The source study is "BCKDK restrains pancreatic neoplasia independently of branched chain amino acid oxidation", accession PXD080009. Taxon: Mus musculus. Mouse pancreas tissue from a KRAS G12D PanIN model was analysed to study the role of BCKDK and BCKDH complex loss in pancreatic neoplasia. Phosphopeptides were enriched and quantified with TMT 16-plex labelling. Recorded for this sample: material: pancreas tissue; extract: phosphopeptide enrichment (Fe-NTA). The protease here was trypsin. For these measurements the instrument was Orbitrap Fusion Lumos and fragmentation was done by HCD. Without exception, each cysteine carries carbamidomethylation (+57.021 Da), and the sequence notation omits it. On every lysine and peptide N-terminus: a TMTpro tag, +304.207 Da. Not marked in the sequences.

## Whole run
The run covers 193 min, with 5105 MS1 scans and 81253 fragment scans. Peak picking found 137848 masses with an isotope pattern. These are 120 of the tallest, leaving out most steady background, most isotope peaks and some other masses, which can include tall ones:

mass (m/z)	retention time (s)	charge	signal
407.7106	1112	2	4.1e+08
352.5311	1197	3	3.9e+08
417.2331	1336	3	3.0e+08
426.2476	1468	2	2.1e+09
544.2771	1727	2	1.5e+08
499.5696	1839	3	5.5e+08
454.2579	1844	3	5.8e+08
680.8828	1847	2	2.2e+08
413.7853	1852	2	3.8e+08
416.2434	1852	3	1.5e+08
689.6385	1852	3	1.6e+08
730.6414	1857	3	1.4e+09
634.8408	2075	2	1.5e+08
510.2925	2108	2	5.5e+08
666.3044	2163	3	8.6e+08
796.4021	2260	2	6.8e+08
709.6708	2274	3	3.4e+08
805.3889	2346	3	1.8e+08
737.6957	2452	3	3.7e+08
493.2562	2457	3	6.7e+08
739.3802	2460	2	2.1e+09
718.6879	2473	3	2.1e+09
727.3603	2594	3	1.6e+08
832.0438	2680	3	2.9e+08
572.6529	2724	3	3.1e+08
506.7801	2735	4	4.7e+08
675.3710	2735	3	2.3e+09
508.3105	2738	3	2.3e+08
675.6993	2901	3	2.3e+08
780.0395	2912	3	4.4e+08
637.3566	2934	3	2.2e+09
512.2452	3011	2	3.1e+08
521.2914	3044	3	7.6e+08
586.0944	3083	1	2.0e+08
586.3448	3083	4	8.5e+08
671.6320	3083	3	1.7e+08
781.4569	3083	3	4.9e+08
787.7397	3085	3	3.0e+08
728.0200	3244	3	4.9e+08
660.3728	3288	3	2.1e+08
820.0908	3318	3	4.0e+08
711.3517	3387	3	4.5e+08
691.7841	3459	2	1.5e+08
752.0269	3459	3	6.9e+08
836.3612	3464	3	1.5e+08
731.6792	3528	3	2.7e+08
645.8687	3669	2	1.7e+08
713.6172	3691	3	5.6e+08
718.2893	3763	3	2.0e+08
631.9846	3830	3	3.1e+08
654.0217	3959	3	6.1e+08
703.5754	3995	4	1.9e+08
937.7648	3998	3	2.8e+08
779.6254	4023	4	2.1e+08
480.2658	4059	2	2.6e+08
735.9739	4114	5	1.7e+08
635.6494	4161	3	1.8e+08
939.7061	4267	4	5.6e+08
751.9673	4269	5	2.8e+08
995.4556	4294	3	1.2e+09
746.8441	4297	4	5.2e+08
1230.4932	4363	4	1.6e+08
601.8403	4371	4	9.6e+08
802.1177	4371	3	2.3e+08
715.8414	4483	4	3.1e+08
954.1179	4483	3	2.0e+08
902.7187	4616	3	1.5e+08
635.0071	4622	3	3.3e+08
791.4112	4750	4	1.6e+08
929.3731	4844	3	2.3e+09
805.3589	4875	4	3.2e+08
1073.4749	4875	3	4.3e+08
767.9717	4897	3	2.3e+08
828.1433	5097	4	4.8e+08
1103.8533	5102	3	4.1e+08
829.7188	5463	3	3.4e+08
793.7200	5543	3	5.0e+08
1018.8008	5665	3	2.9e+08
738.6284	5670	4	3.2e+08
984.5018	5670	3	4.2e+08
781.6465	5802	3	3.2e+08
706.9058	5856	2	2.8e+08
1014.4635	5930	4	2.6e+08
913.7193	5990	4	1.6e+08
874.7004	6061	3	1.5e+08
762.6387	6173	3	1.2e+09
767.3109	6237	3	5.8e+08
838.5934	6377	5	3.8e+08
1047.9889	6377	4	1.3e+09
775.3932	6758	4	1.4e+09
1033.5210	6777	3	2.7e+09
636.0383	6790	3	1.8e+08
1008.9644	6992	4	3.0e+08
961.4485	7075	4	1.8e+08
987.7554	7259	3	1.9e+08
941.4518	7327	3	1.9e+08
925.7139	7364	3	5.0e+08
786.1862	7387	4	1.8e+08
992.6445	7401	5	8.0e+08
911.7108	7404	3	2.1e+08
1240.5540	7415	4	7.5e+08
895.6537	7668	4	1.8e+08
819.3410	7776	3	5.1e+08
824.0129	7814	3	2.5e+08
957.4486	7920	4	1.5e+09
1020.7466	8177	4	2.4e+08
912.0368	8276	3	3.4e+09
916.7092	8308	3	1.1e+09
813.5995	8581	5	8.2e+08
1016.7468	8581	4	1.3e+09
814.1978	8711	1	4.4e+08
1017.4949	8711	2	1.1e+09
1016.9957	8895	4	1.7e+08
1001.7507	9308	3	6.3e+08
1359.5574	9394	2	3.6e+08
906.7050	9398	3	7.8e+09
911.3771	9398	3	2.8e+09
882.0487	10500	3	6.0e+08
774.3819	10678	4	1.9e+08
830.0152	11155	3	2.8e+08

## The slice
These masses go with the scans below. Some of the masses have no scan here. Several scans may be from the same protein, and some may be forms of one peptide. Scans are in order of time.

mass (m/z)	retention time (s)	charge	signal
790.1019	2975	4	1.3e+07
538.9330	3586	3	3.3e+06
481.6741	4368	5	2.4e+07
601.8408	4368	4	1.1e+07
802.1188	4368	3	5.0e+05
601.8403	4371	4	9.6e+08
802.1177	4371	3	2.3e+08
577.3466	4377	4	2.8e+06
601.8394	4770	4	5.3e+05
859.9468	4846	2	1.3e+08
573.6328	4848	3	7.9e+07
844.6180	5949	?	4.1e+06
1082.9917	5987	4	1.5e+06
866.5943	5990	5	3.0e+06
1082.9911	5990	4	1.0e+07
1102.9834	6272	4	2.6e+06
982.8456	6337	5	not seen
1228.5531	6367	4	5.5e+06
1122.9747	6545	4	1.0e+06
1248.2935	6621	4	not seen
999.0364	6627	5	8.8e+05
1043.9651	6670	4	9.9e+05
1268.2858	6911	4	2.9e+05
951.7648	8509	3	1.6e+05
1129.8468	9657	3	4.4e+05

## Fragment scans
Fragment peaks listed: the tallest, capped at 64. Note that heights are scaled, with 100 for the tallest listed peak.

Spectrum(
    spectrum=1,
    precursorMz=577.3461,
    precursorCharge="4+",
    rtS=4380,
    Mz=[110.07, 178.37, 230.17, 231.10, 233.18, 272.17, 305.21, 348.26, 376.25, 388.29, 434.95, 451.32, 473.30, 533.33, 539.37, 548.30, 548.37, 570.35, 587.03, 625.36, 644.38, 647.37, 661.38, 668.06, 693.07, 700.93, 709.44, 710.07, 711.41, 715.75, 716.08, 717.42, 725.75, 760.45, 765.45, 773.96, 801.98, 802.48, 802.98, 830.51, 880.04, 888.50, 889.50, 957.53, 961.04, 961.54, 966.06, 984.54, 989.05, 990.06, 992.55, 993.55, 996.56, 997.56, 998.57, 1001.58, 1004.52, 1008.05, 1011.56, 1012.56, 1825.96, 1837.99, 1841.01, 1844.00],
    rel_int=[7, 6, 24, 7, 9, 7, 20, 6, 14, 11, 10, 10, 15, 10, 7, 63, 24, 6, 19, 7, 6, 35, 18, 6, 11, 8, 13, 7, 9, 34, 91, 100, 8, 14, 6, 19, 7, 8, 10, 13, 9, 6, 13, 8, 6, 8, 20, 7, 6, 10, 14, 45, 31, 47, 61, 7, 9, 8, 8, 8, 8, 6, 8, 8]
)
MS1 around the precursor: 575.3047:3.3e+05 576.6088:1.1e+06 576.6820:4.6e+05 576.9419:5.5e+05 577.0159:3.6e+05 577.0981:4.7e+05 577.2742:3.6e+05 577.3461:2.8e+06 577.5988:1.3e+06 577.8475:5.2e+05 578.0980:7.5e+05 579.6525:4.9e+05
Ion assignments: 451.32 -> y1, 548.37 -> y2, 434.95 -> y6+++, 709.44 -> y7++, 473.30 -> y7+++, 773.96 -> y8++, 830.51 -> y9++, 880.04 -> y10++, 587.03 -> y10+++, 966.06 -> y12++, 644.38 -> y12+++, 376.25 -> b1, 548.30 -> b3, 647.37 -> b4, 760.45 -> b5, 889.50 -> b6, 1004.52 -> b7, 700.93 -> y7-NH3++, 765.45 -> y8-NH3++, 348.26 -> a1, 305.21 -> tag ion
Proposed peptides:
- AGDVLEDS[-18.0106]PKRPK 0.85

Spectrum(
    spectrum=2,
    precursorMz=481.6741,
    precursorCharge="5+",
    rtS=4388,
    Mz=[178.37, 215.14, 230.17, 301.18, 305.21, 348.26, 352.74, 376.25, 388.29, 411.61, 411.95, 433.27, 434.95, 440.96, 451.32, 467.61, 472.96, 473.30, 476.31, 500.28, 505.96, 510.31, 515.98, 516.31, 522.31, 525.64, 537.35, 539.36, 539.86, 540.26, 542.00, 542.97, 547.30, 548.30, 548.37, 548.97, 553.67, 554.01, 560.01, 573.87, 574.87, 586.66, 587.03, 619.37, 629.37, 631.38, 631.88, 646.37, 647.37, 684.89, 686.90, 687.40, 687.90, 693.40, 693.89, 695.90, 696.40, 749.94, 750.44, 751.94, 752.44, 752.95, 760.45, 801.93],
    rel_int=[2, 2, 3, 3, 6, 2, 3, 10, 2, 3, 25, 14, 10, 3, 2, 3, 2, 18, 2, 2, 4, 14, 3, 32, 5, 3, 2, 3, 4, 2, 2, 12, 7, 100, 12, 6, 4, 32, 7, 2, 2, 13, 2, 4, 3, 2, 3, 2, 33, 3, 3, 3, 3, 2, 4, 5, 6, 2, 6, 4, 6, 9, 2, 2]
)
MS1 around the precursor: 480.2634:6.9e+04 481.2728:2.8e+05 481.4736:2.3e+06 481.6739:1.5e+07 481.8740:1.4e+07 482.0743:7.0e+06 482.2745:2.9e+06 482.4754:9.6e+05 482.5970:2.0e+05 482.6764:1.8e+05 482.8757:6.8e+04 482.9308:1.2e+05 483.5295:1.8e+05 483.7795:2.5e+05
Against scan 1, this peptide measures about 97.98 Da heavier. Shared peaks include scan 1's b1, b3, b4, b5, y1 and y2. Shifted by that mass, divided by the ion's charge: scan 1's y6+++ to 467.61, y7+++ to 505.96.
Ion assignments: 451.32 -> y1, 548.37 -> y2, 352.74 -> y3++, 411.95 -> y5+++, 467.61 -> y6+++, 505.96 -> y7+++, 548.97 -> y8+++, 586.66 -> y9+++, 376.25 -> b1, 433.27 -> b2, 548.30 -> b3, 647.37 -> b4, 760.45 -> b5, 348.26 -> a1, 619.37 -> a4, 305.21 -> tag ion
Proposed peptides:
- AGDVLEDS[+79.9663]PKRPK 0.99

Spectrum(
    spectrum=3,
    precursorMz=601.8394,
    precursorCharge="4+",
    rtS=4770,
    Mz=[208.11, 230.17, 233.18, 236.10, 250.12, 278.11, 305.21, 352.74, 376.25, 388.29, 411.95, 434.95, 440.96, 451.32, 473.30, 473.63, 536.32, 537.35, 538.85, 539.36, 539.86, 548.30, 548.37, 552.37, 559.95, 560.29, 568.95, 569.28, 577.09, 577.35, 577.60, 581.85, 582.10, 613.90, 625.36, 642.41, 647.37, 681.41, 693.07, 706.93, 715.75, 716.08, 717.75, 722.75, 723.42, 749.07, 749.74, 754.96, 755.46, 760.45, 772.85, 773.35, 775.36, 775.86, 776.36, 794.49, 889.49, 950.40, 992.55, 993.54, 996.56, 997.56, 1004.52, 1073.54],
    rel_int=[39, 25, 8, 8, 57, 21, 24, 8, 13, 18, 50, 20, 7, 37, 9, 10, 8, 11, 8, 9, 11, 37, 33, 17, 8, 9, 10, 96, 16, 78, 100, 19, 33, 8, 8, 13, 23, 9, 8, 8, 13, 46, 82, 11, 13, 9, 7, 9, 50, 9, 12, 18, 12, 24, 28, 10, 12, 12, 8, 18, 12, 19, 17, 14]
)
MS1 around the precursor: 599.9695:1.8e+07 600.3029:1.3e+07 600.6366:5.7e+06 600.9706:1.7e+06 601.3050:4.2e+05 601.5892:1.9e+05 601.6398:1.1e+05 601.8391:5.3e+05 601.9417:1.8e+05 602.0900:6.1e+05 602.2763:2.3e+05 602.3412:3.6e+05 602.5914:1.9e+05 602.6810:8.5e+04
The same neutral mass as scan 2, at another charge, but 6 min later. The peaks in common include scan 2's b1, b3, b4, b5, y1, y2, y3++ and y5+++.
Ion assignments: 451.32 -> y1, 548.37 -> y2, 352.74 -> y3++, 411.95 -> y5+++, 376.25 -> b1, 548.30 -> b3, 647.37 -> b4, 760.45 -> b5, 889.49 -> b6, 1004.52 -> b7, 1073.54 -> b8-H3PO4, 577.35 -> p-H3PO4++++, 305.21 -> tag ion, 577.60 -> p-H3PO4++++ iso1
Proposed peptides:
- AGDVLEDS[+79.9663]PKRPK 0.99

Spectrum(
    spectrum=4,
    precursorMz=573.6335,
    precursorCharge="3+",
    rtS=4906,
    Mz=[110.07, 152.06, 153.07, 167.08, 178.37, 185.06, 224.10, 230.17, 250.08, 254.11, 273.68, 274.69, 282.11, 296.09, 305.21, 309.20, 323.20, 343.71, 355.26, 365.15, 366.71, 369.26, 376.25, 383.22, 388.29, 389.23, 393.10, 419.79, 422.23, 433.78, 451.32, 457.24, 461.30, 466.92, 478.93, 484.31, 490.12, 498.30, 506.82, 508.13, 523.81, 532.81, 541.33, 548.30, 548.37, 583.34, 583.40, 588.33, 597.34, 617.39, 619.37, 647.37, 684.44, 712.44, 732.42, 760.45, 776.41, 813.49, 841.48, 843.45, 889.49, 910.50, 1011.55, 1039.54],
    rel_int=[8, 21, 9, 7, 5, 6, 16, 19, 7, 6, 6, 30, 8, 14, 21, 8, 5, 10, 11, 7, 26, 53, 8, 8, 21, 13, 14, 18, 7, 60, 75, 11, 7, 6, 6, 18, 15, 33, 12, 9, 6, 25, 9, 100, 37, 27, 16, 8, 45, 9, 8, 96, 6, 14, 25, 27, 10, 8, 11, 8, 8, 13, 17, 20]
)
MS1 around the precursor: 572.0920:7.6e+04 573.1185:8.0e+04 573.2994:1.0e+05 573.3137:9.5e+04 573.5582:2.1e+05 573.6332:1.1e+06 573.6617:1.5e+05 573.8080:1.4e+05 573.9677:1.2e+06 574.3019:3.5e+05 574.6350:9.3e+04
Relative to scan 3, this peptide measures about 685.45 Da lighter. The peaks in common include scan 3's b1, b3, b4, b5, b6, y1 and y2.
Ion assignments: 451.32 -> y1, 548.37 -> y2, 274.69 -> y2++, 376.25 -> b1, 548.30 -> b3, 647.37 -> b4, 760.45 -> b5, 889.49 -> b6, 617.39 -> y3-H3PO4, 309.20 -> y3-H3PO4++, 732.42 -> y4-H3PO4, 366.71 -> y4-H3PO4++, 619.37 -> a4, 305.21 -> tag ion
Proposed peptides:
- AGDVLEDS[+79.9663]PK 0.99

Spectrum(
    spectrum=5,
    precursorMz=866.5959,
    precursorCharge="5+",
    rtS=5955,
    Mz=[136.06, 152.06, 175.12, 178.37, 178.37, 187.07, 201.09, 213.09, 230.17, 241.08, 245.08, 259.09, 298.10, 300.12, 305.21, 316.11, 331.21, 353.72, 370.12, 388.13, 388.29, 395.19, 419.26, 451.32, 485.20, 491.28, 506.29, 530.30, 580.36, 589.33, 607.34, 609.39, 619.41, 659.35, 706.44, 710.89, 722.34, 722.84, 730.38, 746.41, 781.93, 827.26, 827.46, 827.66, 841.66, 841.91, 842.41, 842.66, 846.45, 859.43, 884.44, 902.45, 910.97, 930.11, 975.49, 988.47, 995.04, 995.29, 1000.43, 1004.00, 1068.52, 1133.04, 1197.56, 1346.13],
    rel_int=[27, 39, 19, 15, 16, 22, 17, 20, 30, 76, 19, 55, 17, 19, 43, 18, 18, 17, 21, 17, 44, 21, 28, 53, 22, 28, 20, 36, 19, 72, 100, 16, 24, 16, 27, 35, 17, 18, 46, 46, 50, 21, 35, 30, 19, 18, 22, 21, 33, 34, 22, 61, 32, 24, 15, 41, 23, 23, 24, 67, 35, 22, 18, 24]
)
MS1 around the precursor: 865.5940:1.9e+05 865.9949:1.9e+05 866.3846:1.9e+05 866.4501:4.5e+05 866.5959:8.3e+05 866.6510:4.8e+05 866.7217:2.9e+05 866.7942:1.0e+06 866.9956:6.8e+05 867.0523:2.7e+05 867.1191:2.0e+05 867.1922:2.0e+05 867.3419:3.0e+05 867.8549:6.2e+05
Ion assignments: 175.12 -> y1, 331.21 -> y3, 530.30 -> y5, 659.35 -> y6, 730.38 -> y7, 859.43 -> y8, 988.47 -> y9, 710.89 -> y10++, 746.41 -> y11++, 781.93 -> y12++, 846.45 -> y13++, 910.97 -> y14++, 975.49 -> y15++, 1004.00 -> y16++, 1068.52 -> y17++, 1133.04 -> y18++, 1197.56 -> y19++, 1346.13 -> y22++, 930.11 -> y23+++, 419.26 -> b1, 506.29 -> b2, 607.34 -> b3, 1000.43 -> b6, 589.33 -> b3-H2O, 902.45 -> b6-H3PO4, 187.07 -> internal EG, 201.09 -> internal AE, 213.09 -> internal PD, 241.08 -> internal EE-H2O, 259.09 -> internal EE, 298.10 -> internal EEG-H2O, 300.12 -> internal PDS, 316.11 -> internal EEG, 370.12 -> internal EEE-H2O, 388.13 -> internal EEE, 395.19 -> internal PPAE, 485.20 -> internal PDSGQ, 305.21 -> tag ion
Proposed peptides:
- NSTPS[+79.9663]EPDSGQGPPAEEEEGEEEAAKEEAEAQGVR 0.85
- NST[+79.9663]PSEPDSGQGPPAEEEEGEEEAAKEEAEAQGVR 0.10
Same sequence; the site is what is uncertain.

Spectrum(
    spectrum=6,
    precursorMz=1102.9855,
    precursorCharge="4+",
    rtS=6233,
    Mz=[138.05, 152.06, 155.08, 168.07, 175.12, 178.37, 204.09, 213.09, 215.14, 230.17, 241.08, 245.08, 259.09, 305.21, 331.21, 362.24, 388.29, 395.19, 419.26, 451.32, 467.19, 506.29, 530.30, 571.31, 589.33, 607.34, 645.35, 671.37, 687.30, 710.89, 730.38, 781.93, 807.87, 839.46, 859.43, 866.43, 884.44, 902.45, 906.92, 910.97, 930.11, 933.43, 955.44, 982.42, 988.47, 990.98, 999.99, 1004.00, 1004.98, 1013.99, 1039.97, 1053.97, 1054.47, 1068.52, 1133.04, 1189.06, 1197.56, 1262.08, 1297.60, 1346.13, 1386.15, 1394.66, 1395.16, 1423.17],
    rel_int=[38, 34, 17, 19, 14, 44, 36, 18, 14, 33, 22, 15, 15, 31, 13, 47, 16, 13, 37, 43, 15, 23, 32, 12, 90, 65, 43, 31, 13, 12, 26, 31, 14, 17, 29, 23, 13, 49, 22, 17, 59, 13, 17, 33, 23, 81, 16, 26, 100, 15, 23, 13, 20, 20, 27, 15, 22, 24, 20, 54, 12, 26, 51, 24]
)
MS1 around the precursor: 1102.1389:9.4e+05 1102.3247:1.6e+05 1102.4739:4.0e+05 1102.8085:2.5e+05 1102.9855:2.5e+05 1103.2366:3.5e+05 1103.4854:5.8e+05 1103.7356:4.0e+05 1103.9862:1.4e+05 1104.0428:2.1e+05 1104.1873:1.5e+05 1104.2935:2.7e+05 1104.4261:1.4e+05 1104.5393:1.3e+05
Ion assignments: 175.12 -> y1, 331.21 -> y3, 530.30 -> y5, 730.38 -> y7, 859.43 -> y8, 988.47 -> y9, 710.89 -> y10++, 781.93 -> y12++, 910.97 -> y14++, 1004.00 -> y16++, 1068.52 -> y17++, 1133.04 -> y18++, 1197.56 -> y19++, 1262.08 -> y20++, 1297.60 -> y21++, 1346.13 -> y22++, 1394.66 -> y23++, 930.11 -> y23+++, 1423.17 -> y24++, 419.26 -> b1, 506.29 -> b2, 607.34 -> b3, 1189.06 -> y19-NH3++, 1386.15 -> y23-NH3++, 589.33 -> b3-H2O, 902.45 -> b6-H3PO4, 982.42 -> b6-H2O, 155.08 -> internal GP, 213.09 -> internal PD, 241.08 -> internal EE-H2O, 259.09 -> internal EE, 395.19 -> internal PPAE, 305.21 -> tag ion, 1395.16 -> y23++ iso1
Proposed peptides:
- NSTPS[+79.9663]EPDS[+79.9663]GQGPPAEEEEGEEEAAKEEAEAQGVR 0.45
- NST[+79.9663]PSEPDS[+79.9663]GQGPPAEEEEGEEEAAKEEAEAQGVR 0.45
- NST[+79.9663]PS[+79.9663]EPDSGQGPPAEEEEGEEEAAKEEAEAQGVR 0.05
Same sequence; the site is what is uncertain.

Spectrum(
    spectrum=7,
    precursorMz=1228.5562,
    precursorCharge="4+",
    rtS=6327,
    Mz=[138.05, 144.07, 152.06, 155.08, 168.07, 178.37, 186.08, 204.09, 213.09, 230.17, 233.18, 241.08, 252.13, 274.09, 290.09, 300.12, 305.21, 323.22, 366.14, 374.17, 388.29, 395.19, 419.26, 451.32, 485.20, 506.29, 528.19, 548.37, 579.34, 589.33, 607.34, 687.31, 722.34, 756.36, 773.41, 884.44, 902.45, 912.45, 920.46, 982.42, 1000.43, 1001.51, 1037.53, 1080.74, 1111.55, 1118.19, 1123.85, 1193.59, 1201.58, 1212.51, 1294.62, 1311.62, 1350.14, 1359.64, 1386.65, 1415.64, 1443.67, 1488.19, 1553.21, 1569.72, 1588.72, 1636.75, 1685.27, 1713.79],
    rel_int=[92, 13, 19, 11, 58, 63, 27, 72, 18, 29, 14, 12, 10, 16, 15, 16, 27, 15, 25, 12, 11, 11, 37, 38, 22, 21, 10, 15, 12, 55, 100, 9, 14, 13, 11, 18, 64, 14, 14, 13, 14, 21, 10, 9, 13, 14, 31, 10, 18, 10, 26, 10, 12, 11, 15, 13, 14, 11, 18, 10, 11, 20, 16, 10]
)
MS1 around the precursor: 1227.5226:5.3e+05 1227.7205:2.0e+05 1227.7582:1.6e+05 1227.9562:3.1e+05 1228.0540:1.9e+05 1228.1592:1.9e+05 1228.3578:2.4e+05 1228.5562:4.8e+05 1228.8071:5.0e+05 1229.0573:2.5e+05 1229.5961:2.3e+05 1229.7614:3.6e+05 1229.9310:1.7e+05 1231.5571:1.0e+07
Ion assignments: 756.36 -> y6, 912.45 -> y8, 1111.55 -> y10, 1311.62 -> y12, 1569.72 -> y14, 1001.51 -> y15++, 1201.58 -> y19++, 1294.62 -> y21++, 1488.19 -> y24++, 1636.75 -> y27++, 1685.27 -> y28++, 1123.85 -> y28+++, 1713.79 -> y29++, 419.26 -> b1, 506.29 -> b2, 687.31 -> b3, 1000.43 -> b6, 1212.51 -> b8, 1350.14 -> y22-H2O++, 589.33 -> b3-H3PO4, 773.41 -> b5-H3PO4, 902.45 -> b6-H3PO4, 982.42 -> b6-H2O, 1386.65 -> b11-H3PO4, 1443.67 -> b12-H3PO4, 252.13 -> internal GPP, 300.12 -> internal PDS, 395.19 -> internal PPAE, 485.20 -> internal PDSGQ, 305.21 -> tag ion
Proposed peptides:
- NST[+79.9663]PSEPDSGQGPPAEEEEGEEEAAKEEAEAQGVRDHESL isolated at M+1 0.50
- NSTPS[+79.9663]EPDSGQGPPAEEEEGEEEAAKEEAEAQGVRDHESL isolated at M+1 0.35
Same sequence; the site is what is uncertain.

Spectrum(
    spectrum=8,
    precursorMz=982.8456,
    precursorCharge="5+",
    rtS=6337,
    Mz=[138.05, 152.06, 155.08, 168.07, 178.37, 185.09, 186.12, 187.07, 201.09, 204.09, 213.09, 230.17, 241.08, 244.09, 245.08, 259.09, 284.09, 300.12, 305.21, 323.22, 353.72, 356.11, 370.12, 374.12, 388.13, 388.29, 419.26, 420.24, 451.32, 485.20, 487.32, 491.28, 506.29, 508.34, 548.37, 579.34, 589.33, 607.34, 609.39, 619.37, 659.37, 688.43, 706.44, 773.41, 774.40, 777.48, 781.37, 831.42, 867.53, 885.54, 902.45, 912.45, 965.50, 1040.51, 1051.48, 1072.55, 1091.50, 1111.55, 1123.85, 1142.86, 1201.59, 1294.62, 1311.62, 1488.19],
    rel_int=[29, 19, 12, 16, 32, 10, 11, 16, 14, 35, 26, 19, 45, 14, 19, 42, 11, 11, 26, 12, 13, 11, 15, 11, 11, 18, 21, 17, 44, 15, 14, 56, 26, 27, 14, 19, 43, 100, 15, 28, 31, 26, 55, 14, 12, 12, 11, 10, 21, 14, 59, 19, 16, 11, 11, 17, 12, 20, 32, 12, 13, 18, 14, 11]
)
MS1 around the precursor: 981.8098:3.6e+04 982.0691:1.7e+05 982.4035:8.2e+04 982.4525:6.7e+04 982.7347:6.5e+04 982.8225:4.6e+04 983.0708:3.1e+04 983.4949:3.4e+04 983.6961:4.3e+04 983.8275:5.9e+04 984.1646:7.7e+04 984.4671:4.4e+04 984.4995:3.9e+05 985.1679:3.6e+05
Compared with scan 5, this peptide measures about 581.25 Da heavier. The peaks in common include scan 5's b1, b2 and b3. Shifted by that mass, divided by the ion's charge: that scan's y3 to 912.45 (y8 here), y5 to 1111.55 (y10 here), y7 to 1311.62 (y12 here), y12++ to 1072.55 (y17++ here), y14++ to 1201.59 (y19++ here).
Ion assignments: 912.45 -> y8, 1040.51 -> y9, 1111.55 -> y10, 1311.62 -> y12, 1072.55 -> y17++, 1201.59 -> y19++, 1294.62 -> y21++, 1488.19 -> y24++, 1091.50 -> y27+++, 1123.85 -> y28+++, 1142.86 -> y29+++, 419.26 -> b1, 506.29 -> b2, 607.34 -> b3, 589.33 -> b3-H2O, 773.41 -> b5-H3PO4, 902.45 -> b6-H3PO4, 579.34 -> a3, 300.12 -> internal PDS, 370.12 -> internal EEE-H2O, 388.13 -> internal EEE, 485.20 -> internal PDSGQ, 305.21 -> tag ion
Proposed peptides:
- NSTPS[+79.9663]EPDSGQGPPAEEEEGEEEAAKEEAEAQGVRDHESL 0.75
- NSTPSEPDS[+79.9663]GQGPPAEEEEGEEEAAKEEAEAQGVRDHESL 0.10
Same sequence; the site is what is uncertain.

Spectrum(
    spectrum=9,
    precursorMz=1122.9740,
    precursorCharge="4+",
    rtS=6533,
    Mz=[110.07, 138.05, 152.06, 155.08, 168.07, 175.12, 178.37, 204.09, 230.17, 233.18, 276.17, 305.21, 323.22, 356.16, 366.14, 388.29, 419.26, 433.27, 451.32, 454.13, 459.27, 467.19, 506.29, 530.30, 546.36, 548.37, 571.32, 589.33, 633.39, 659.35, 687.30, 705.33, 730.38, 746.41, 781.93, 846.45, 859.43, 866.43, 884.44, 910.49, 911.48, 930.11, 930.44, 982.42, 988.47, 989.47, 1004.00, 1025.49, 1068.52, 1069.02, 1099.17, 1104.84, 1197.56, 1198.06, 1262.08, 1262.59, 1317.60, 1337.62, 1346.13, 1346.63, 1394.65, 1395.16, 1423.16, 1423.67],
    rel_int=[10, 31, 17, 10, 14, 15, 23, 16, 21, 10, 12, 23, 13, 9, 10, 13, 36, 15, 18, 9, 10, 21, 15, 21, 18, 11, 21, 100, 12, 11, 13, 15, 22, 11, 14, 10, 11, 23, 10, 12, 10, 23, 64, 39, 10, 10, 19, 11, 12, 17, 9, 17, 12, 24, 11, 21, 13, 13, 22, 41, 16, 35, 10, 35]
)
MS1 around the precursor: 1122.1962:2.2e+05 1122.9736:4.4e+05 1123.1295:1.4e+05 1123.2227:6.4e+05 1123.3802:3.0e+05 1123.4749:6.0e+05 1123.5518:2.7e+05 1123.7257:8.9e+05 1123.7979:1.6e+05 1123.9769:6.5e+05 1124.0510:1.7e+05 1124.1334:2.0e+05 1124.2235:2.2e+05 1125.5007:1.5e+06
Against scan 5, the neutral mass is about 159.92 Da heavier. The peaks in common include scan 5's y11++, y12++, y13++, y16++, y17++, y19++, y22++ and y23+++.
Ion assignments: 175.12 -> y1, 459.27 -> y4, 530.30 -> y5, 659.35 -> y6, 730.38 -> y7, 859.43 -> y8, 988.47 -> y9, 746.41 -> y11++, 781.93 -> y12++, 846.45 -> y13++, 1004.00 -> y16++, 1068.52 -> y17++, 1197.56 -> y19++, 1262.08 -> y20++, 1346.13 -> y22++, 1394.65 -> y23++, 930.11 -> y23+++, 1423.16 -> y24++, 419.26 -> b1, 506.29 -> b2, 687.30 -> b3, 1337.62 -> y22-NH3++, 589.33 -> b3-H3PO4, 982.42 -> b6-H3PO4, 633.39 -> internal AKE, 305.21 -> tag ion, 930.44 -> y23+++ iso1, 989.47 -> y9 iso1, 1069.02 -> y17++ iso1, 1198.06 -> y19++ iso1, 1262.59 -> y20++ iso1, 1346.63 -> y22++ iso1, 1395.16 -> y23++ iso1
Proposed peptides:
- NST[+79.9663]PS[+79.9663]EPDS[+79.9663]GQGPPAEEEEGEEEAAKEEAEAQGVR 0.98

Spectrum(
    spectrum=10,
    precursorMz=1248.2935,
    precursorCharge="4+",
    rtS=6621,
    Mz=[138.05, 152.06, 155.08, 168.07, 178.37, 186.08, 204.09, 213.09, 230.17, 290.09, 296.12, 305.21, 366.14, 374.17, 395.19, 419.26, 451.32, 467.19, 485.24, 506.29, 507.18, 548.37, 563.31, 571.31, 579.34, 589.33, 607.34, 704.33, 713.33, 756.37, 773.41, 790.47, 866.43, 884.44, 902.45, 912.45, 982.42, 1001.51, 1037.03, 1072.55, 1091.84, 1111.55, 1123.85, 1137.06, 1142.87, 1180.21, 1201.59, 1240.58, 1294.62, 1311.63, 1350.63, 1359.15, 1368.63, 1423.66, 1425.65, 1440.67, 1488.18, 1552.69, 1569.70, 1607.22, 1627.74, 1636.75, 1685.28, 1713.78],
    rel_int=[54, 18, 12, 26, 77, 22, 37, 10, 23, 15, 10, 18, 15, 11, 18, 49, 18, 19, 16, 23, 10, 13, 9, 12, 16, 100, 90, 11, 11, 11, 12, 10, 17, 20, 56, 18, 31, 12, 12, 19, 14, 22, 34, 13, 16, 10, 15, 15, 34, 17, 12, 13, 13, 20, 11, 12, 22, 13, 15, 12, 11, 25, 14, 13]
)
Against scan 5, this peptide measures about 661.20 Da heavier. The peaks in common include scan 5's b1, b2 and b3.
Ion assignments: 485.24 -> y4, 756.37 -> y6, 912.45 -> y8, 1111.55 -> y10, 1240.58 -> y11, 1311.63 -> y12, 1440.67 -> y13, 1569.70 -> y14, 1001.51 -> y15++, 1037.03 -> y16++, 1072.55 -> y17++, 1137.06 -> y18++, 1201.59 -> y19++, 1294.62 -> y21++, 1359.15 -> y22++, 1423.66 -> y23++, 1488.18 -> y24++, 1552.69 -> y25++, 1636.75 -> y27++, 1685.28 -> y28++, 1123.85 -> y28+++, 1713.78 -> y29++, 1142.87 -> y29+++, 419.26 -> b1, 506.29 -> b2, 607.34 -> b3, 1350.63 -> y22-NH3++, 1627.74 -> y27-H2O++, 589.33 -> b3-H2O, 773.41 -> b5-H3PO4, 902.45 -> b6-H3PO4, 982.42 -> b6-H2O, 579.34 -> a3, 155.08 -> internal GP, 213.09 -> internal PD, 395.19 -> internal PPAE, 305.21 -> tag ion
Proposed peptides:
- NSTPS[+79.9663]EPDS[+79.9663]GQGPPAEEEEGEEEAAKEEAEAQGVRDHESL 0.90
- NST[+79.9663]PSEPDS[+79.9663]GQGPPAEEEEGEEEAAKEEAEAQGVRDHESL 0.10
Same sequence; the site is what is uncertain.

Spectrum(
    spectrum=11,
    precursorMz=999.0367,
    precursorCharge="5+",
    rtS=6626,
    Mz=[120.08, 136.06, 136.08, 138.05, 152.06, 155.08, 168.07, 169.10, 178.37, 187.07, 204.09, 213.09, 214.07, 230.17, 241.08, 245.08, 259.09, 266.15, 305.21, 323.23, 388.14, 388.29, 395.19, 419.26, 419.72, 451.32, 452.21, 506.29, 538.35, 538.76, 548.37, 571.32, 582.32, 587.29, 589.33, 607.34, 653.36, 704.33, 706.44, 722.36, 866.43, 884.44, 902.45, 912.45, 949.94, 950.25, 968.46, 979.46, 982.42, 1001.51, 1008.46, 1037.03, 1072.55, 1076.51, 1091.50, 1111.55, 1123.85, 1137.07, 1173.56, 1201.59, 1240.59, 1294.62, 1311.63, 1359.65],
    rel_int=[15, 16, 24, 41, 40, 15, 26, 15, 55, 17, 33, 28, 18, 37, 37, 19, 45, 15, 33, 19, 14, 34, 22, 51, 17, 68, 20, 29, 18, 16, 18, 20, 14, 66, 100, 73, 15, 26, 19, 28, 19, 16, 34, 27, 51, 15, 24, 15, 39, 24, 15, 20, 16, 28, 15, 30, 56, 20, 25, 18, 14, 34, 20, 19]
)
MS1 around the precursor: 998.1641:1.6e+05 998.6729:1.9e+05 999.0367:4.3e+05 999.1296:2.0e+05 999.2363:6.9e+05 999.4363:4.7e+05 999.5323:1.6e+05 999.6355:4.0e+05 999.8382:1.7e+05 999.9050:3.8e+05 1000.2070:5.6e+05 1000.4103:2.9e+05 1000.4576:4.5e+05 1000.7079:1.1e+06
Ion assignments: 912.45 -> y8, 1111.55 -> y10, 1240.59 -> y11, 1311.63 -> y12, 1001.51 -> y15++, 1037.03 -> y16++, 1072.55 -> y17++, 1137.07 -> y18++, 1201.59 -> y19++, 1294.62 -> y21++, 1091.50 -> y27+++, 1123.85 -> y28+++, 419.26 -> b1, 506.29 -> b2, 607.34 -> b3, 589.33 -> b3-H2O, 902.45 -> b6-H3PO4, 982.42 -> b6-H2O, 266.15 -> internal PPA, 388.14 -> internal EEE, 395.19 -> internal PPAE, 305.21 -> tag ion
Proposed peptides:
- NSTPS[+79.9663]EPDS[+79.9663]GQGPPAEEEEGEEEAAKEEAEAQGVRDHESL isolated at M+1 0.75
- NST[+79.9663]PSEPDS[+79.9663]GQGPPAEEEEGEEEAAKEEAEAQGVRDHESL isolated at M+1 0.10
Same sequence; the site is what is uncertain.

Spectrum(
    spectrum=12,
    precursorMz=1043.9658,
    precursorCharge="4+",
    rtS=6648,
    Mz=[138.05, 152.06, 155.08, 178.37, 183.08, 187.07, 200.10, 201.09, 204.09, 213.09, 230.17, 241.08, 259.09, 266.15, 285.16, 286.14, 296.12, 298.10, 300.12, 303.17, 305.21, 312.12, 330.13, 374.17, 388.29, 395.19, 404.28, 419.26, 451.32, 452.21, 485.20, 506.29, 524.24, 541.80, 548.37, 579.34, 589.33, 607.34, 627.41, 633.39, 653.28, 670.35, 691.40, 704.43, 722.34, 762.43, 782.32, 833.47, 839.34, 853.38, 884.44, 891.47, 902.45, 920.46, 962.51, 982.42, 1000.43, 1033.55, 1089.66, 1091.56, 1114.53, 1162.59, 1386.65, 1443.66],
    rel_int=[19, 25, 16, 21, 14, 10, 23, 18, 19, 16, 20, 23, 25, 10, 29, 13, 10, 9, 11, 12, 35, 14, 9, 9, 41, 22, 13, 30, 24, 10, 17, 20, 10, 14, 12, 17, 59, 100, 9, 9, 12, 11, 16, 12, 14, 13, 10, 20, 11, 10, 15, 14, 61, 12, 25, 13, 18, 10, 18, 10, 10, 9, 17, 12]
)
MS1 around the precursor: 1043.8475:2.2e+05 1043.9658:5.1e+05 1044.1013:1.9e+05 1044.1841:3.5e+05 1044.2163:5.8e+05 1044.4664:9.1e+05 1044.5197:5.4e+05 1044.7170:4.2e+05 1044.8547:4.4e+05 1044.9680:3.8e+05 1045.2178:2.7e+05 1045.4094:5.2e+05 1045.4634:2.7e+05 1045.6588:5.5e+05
Ion assignments: 303.17 -> y3, 419.26 -> b1, 506.29 -> b2, 607.34 -> b3, 1000.43 -> b6, 285.16 -> y3-H2O, 286.14 -> y3-NH3, 589.33 -> b3-H2O, 853.38 -> b5-H2O, 902.45 -> b6-H3PO4, 982.42 -> b6-H2O, 1114.53 -> b8-H3PO4, 1386.65 -> b11-H3PO4, 1443.66 -> b12-H3PO4, 579.34 -> a3, 266.15 -> internal PPA, 300.12 -> internal PDS, 312.12 -> internal AEE-H2O, 330.13 -> internal AEE, 395.19 -> internal PPAE, 485.20 -> internal PDSGQ, 524.24 -> internal PPAEE, 633.39 -> internal AKE, 653.28 -> internal PPAEEE, 691.40 -> internal KEE, 704.43 -> internal EAAK, 762.43 -> internal AKEE, 305.21 -> tag ion
Proposed peptides:
- NSTPS[+79.9663]EPDSGQGPPAEEEEGEEEAAKEEAEAQGV 0.35
- NST[+79.9663]PSEPDSGQGPPAEEEEGEEEAAKEEAEAQGV 0.25
Same sequence; the site is what is uncertain.

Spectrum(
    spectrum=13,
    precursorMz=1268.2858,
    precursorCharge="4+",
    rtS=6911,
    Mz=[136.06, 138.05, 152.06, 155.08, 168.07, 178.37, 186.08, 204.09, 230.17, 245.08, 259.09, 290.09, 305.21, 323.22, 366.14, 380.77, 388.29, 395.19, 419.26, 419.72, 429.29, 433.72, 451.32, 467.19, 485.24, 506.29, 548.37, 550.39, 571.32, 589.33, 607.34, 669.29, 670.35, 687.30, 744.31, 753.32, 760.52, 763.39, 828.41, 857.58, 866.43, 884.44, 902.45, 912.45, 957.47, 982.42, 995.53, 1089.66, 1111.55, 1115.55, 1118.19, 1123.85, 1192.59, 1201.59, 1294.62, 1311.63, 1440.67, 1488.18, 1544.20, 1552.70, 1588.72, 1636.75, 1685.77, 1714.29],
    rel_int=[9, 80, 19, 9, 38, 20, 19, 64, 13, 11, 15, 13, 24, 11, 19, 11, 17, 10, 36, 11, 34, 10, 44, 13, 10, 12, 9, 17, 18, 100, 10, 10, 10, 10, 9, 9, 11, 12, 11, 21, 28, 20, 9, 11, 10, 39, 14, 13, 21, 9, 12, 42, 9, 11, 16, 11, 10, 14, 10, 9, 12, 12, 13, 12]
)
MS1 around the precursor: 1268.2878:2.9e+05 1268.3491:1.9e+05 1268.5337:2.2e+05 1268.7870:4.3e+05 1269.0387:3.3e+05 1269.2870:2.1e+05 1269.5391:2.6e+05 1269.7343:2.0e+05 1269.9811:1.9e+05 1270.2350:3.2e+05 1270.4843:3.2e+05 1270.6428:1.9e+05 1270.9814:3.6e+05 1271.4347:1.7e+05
Relative to scan 10, this peptide measures about 79.97 Da heavier. The peaks in common include scan 10's y12, y13, y19++, y21++, y24++, y25++, y27++ and y28+++. Shifted by that mass: that scan's b3 to 687.30.
Ion assignments: 485.24 -> y4, 912.45 -> y8, 1111.55 -> y10, 1311.63 -> y12, 1440.67 -> y13, 1201.59 -> y19++, 1294.62 -> y21++, 1488.18 -> y24++, 1552.70 -> y25++, 1636.75 -> y27++, 1123.85 -> y28+++, 419.26 -> b1, 506.29 -> b2, 687.30 -> b3, 1192.59 -> y19-H2O++, 1544.20 -> y25-NH3++, 589.33 -> b3-H3PO4, 669.29 -> b3-H2O, 982.42 -> b6-H3PO4, 395.19 -> internal PPAE, 305.21 -> tag ion
Proposed peptides:
- NST[+79.9663]PS[+79.9663]EPDS[+79.9663]GQGPPAEEEEGEEEAAKEEAEAQGVRDHESL 0.85

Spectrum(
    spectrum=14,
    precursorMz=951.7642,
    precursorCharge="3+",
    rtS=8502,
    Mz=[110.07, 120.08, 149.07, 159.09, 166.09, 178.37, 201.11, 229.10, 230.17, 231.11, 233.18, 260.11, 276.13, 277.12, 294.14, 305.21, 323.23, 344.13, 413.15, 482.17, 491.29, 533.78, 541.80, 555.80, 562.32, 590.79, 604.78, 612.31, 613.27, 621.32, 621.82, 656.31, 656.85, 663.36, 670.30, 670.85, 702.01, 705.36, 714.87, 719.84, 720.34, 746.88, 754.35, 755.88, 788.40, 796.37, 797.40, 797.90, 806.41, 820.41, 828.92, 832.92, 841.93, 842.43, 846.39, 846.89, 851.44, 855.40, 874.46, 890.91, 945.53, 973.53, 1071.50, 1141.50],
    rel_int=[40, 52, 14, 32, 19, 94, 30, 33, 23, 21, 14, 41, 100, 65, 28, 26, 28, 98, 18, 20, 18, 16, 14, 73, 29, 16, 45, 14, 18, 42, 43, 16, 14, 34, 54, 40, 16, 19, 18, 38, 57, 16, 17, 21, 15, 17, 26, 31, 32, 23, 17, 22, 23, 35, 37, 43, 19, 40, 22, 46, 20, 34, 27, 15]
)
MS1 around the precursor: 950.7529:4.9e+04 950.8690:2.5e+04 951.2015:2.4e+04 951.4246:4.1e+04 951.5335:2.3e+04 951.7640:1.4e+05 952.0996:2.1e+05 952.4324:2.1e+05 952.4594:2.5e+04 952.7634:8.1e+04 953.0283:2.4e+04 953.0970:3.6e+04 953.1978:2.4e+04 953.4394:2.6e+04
Ion assignments: 166.09 -> y1, 294.14 -> y2, 1071.50 -> b7, 604.78 -> b8++, 670.30 -> b9++, 719.84 -> b10++, 276.13 -> y2-H2O, 277.12 -> y2-NH3, 562.32 -> b3-H2O, 663.36 -> b4-H3PO4, 874.46 -> b6-H3PO4, 973.53 -> b7-H3PO4, 555.80 -> b8-H3PO4++, 621.32 -> b9-H3PO4++, 670.85 -> b10-H3PO4++, 754.35 -> b11-H2O++, 855.40 -> b13-H2O++, 890.91 -> b14-H2O++, 344.13 -> internal PMD, 110.07 -> imm H, 120.08 -> imm F, 305.21 -> tag ion, 621.82 -> b9-H3PO4++ iso1, 720.34 -> b10++ iso1
Proposed peptides:
- STST[+79.9663]PNVHMVSTTAPMDSSLMQF 0.30
- STS[+79.9663]TPNVHMVSTTAPMDSSLMQF 0.25
- S[+79.9663]TSTPNVHMVSTTAPMDSSLMQF 0.20
- ST[+79.9663]STPNVHMVSTTAPMDSSLMQF 0.10
Same sequence; the site is what is uncertain.

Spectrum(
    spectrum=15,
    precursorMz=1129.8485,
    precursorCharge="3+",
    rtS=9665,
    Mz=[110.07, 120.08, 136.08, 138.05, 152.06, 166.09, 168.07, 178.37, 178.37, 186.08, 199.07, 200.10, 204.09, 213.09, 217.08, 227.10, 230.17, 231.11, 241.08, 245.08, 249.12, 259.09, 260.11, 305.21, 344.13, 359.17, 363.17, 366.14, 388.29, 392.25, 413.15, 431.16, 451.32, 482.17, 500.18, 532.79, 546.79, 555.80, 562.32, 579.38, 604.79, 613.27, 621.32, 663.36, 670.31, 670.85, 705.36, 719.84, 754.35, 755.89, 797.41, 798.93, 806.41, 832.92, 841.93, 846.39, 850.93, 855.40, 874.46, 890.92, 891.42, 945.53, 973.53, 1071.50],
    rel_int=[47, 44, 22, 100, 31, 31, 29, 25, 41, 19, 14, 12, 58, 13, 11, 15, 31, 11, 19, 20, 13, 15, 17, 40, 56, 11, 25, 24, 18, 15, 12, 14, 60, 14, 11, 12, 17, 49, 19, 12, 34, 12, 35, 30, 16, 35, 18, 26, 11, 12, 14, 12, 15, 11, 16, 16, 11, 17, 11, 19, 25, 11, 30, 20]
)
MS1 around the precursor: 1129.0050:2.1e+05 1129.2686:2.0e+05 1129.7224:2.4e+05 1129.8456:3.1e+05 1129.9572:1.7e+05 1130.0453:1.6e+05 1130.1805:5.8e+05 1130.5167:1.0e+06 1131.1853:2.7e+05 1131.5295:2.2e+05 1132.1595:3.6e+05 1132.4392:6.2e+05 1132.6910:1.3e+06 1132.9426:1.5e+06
Ion assignments: 166.09 -> y1, 392.25 -> b1, 1071.50 -> b7, 604.79 -> b8++, 670.31 -> b9++, 719.84 -> b10++, 363.17 -> y3-H2O, 562.32 -> b3-H2O, 663.36 -> b4-H3PO4, 874.46 -> b6-H3PO4, 973.53 -> b7-H3PO4, 555.80 -> b8-H3PO4++, 621.32 -> b9-H3PO4++, 670.85 -> b10-H3PO4++, 754.35 -> b11-H2O++, 855.40 -> b13-H2O++, 850.93 -> b14-H3PO4++, 890.92 -> b14-H2O++, 344.13 -> internal PMD, 431.16 -> internal PMDS, 110.07 -> imm H, 120.08 -> imm F, 305.21 -> tag ion, 891.42 -> b14-H2O++ iso1
Proposed peptides:
- STST[+79.9663]PNVHMVSTTAPMDSSLMQFTAQSF 0.50
- STS[+79.9663]TPNVHMVSTTAPMDSSLMQFTAQSF 0.30
- ST[+79.9663]STPNVHMVSTTAPMDSSLMQFTAQSF 0.05
Same sequence; the site is what is uncertain.

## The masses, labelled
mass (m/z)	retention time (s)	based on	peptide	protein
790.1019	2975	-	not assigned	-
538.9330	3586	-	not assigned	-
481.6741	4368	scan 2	AGDVLEDS[+79.9663]PKRPK	Hdgf
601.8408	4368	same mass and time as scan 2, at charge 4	AGDVLEDS[+79.9663]PKRPK	Hdgf
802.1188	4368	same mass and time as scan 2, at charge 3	AGDVLEDS[+79.9663]PKRPK	Hdgf
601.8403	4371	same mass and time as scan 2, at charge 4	AGDVLEDS[+79.9663]PKRPK	Hdgf
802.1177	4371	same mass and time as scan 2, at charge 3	AGDVLEDS[+79.9663]PKRPK	Hdgf
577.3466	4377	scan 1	AGDVLEDS[-18.0106]PKRPK	Hdgf
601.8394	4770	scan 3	AGDVLEDS[+79.9663]PKRPK	Hdgf
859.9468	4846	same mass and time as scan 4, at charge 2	AGDVLEDS[+79.9663]PK	Hdgf
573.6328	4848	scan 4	AGDVLEDS[+79.9663]PK	Hdgf
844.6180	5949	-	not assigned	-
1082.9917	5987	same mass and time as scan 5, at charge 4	NSTPS[+79.9663]EPDSGQGPPAEEEEGEEEAAKEEAEAQGVR (site uncertain)	Hdgf
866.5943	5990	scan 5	NSTPS[+79.9663]EPDSGQGPPAEEEEGEEEAAKEEAEAQGVR (site uncertain)	Hdgf
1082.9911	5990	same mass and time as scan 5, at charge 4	NSTPS[+79.9663]EPDSGQGPPAEEEEGEEEAAKEEAEAQGVR (site uncertain)	Hdgf
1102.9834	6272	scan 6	NSTPS[+79.9663]EPDS[+79.9663]GQGPPAEEEEGEEEAAKEEAEAQGVR (site uncertain)	Hdgf
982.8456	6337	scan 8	NSTPS[+79.9663]EPDSGQGPPAEEEEGEEEAAKEEAEAQGVRDHESL (site uncertain)	Hdgf
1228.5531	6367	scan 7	NST[+79.9663]PSEPDSGQGPPAEEEEGEEEAAKEEAEAQGVRDHESL isolated at M+1 (site uncertain)	Hdgf
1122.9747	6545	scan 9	NST[+79.9663]PS[+79.9663]EPDS[+79.9663]GQGPPAEEEEGEEEAAKEEAEAQGVR	Hdgf
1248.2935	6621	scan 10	NSTPS[+79.9663]EPDS[+79.9663]GQGPPAEEEEGEEEAAKEEAEAQGVRDHESL (site uncertain)	Hdgf
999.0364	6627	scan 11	NSTPS[+79.9663]EPDS[+79.9663]GQGPPAEEEEGEEEAAKEEAEAQGVRDHESL isolated at M+1 (site uncertain)	Hdgf
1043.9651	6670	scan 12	NSTPS[+79.9663]EPDSGQGPPAEEEEGEEEAAKEEAEAQGV (only a guess)	Hdgf, if the peptide is right
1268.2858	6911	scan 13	NST[+79.9663]PS[+79.9663]EPDS[+79.9663]GQGPPAEEEEGEEEAAKEEAEAQGVRDHESL	Hdgf
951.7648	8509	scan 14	STST[+79.9663]PNVHMVSTTAPMDSSLMQF (site uncertain)	Araf
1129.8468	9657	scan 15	STST[+79.9663]PNVHMVSTTAPMDSSLMQFTAQSF (site uncertain)	Araf

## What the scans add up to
- Scans 1, 2, 3, 4, 5, 6, 7, 8, 9, 10, 11 and 13: 4 peptides of Hepatoma-derived growth factor (Hdgf, P51859). These scans cover residues 158-170 and 198-237 of its 237 residues. Scan 12 may belong here too.
- Scans 14 and 15: 2 peptides of Serine/threonine-protein kinase A-Raf (Araf, P04627). These scans cover residues 212-239 of its 604 residues.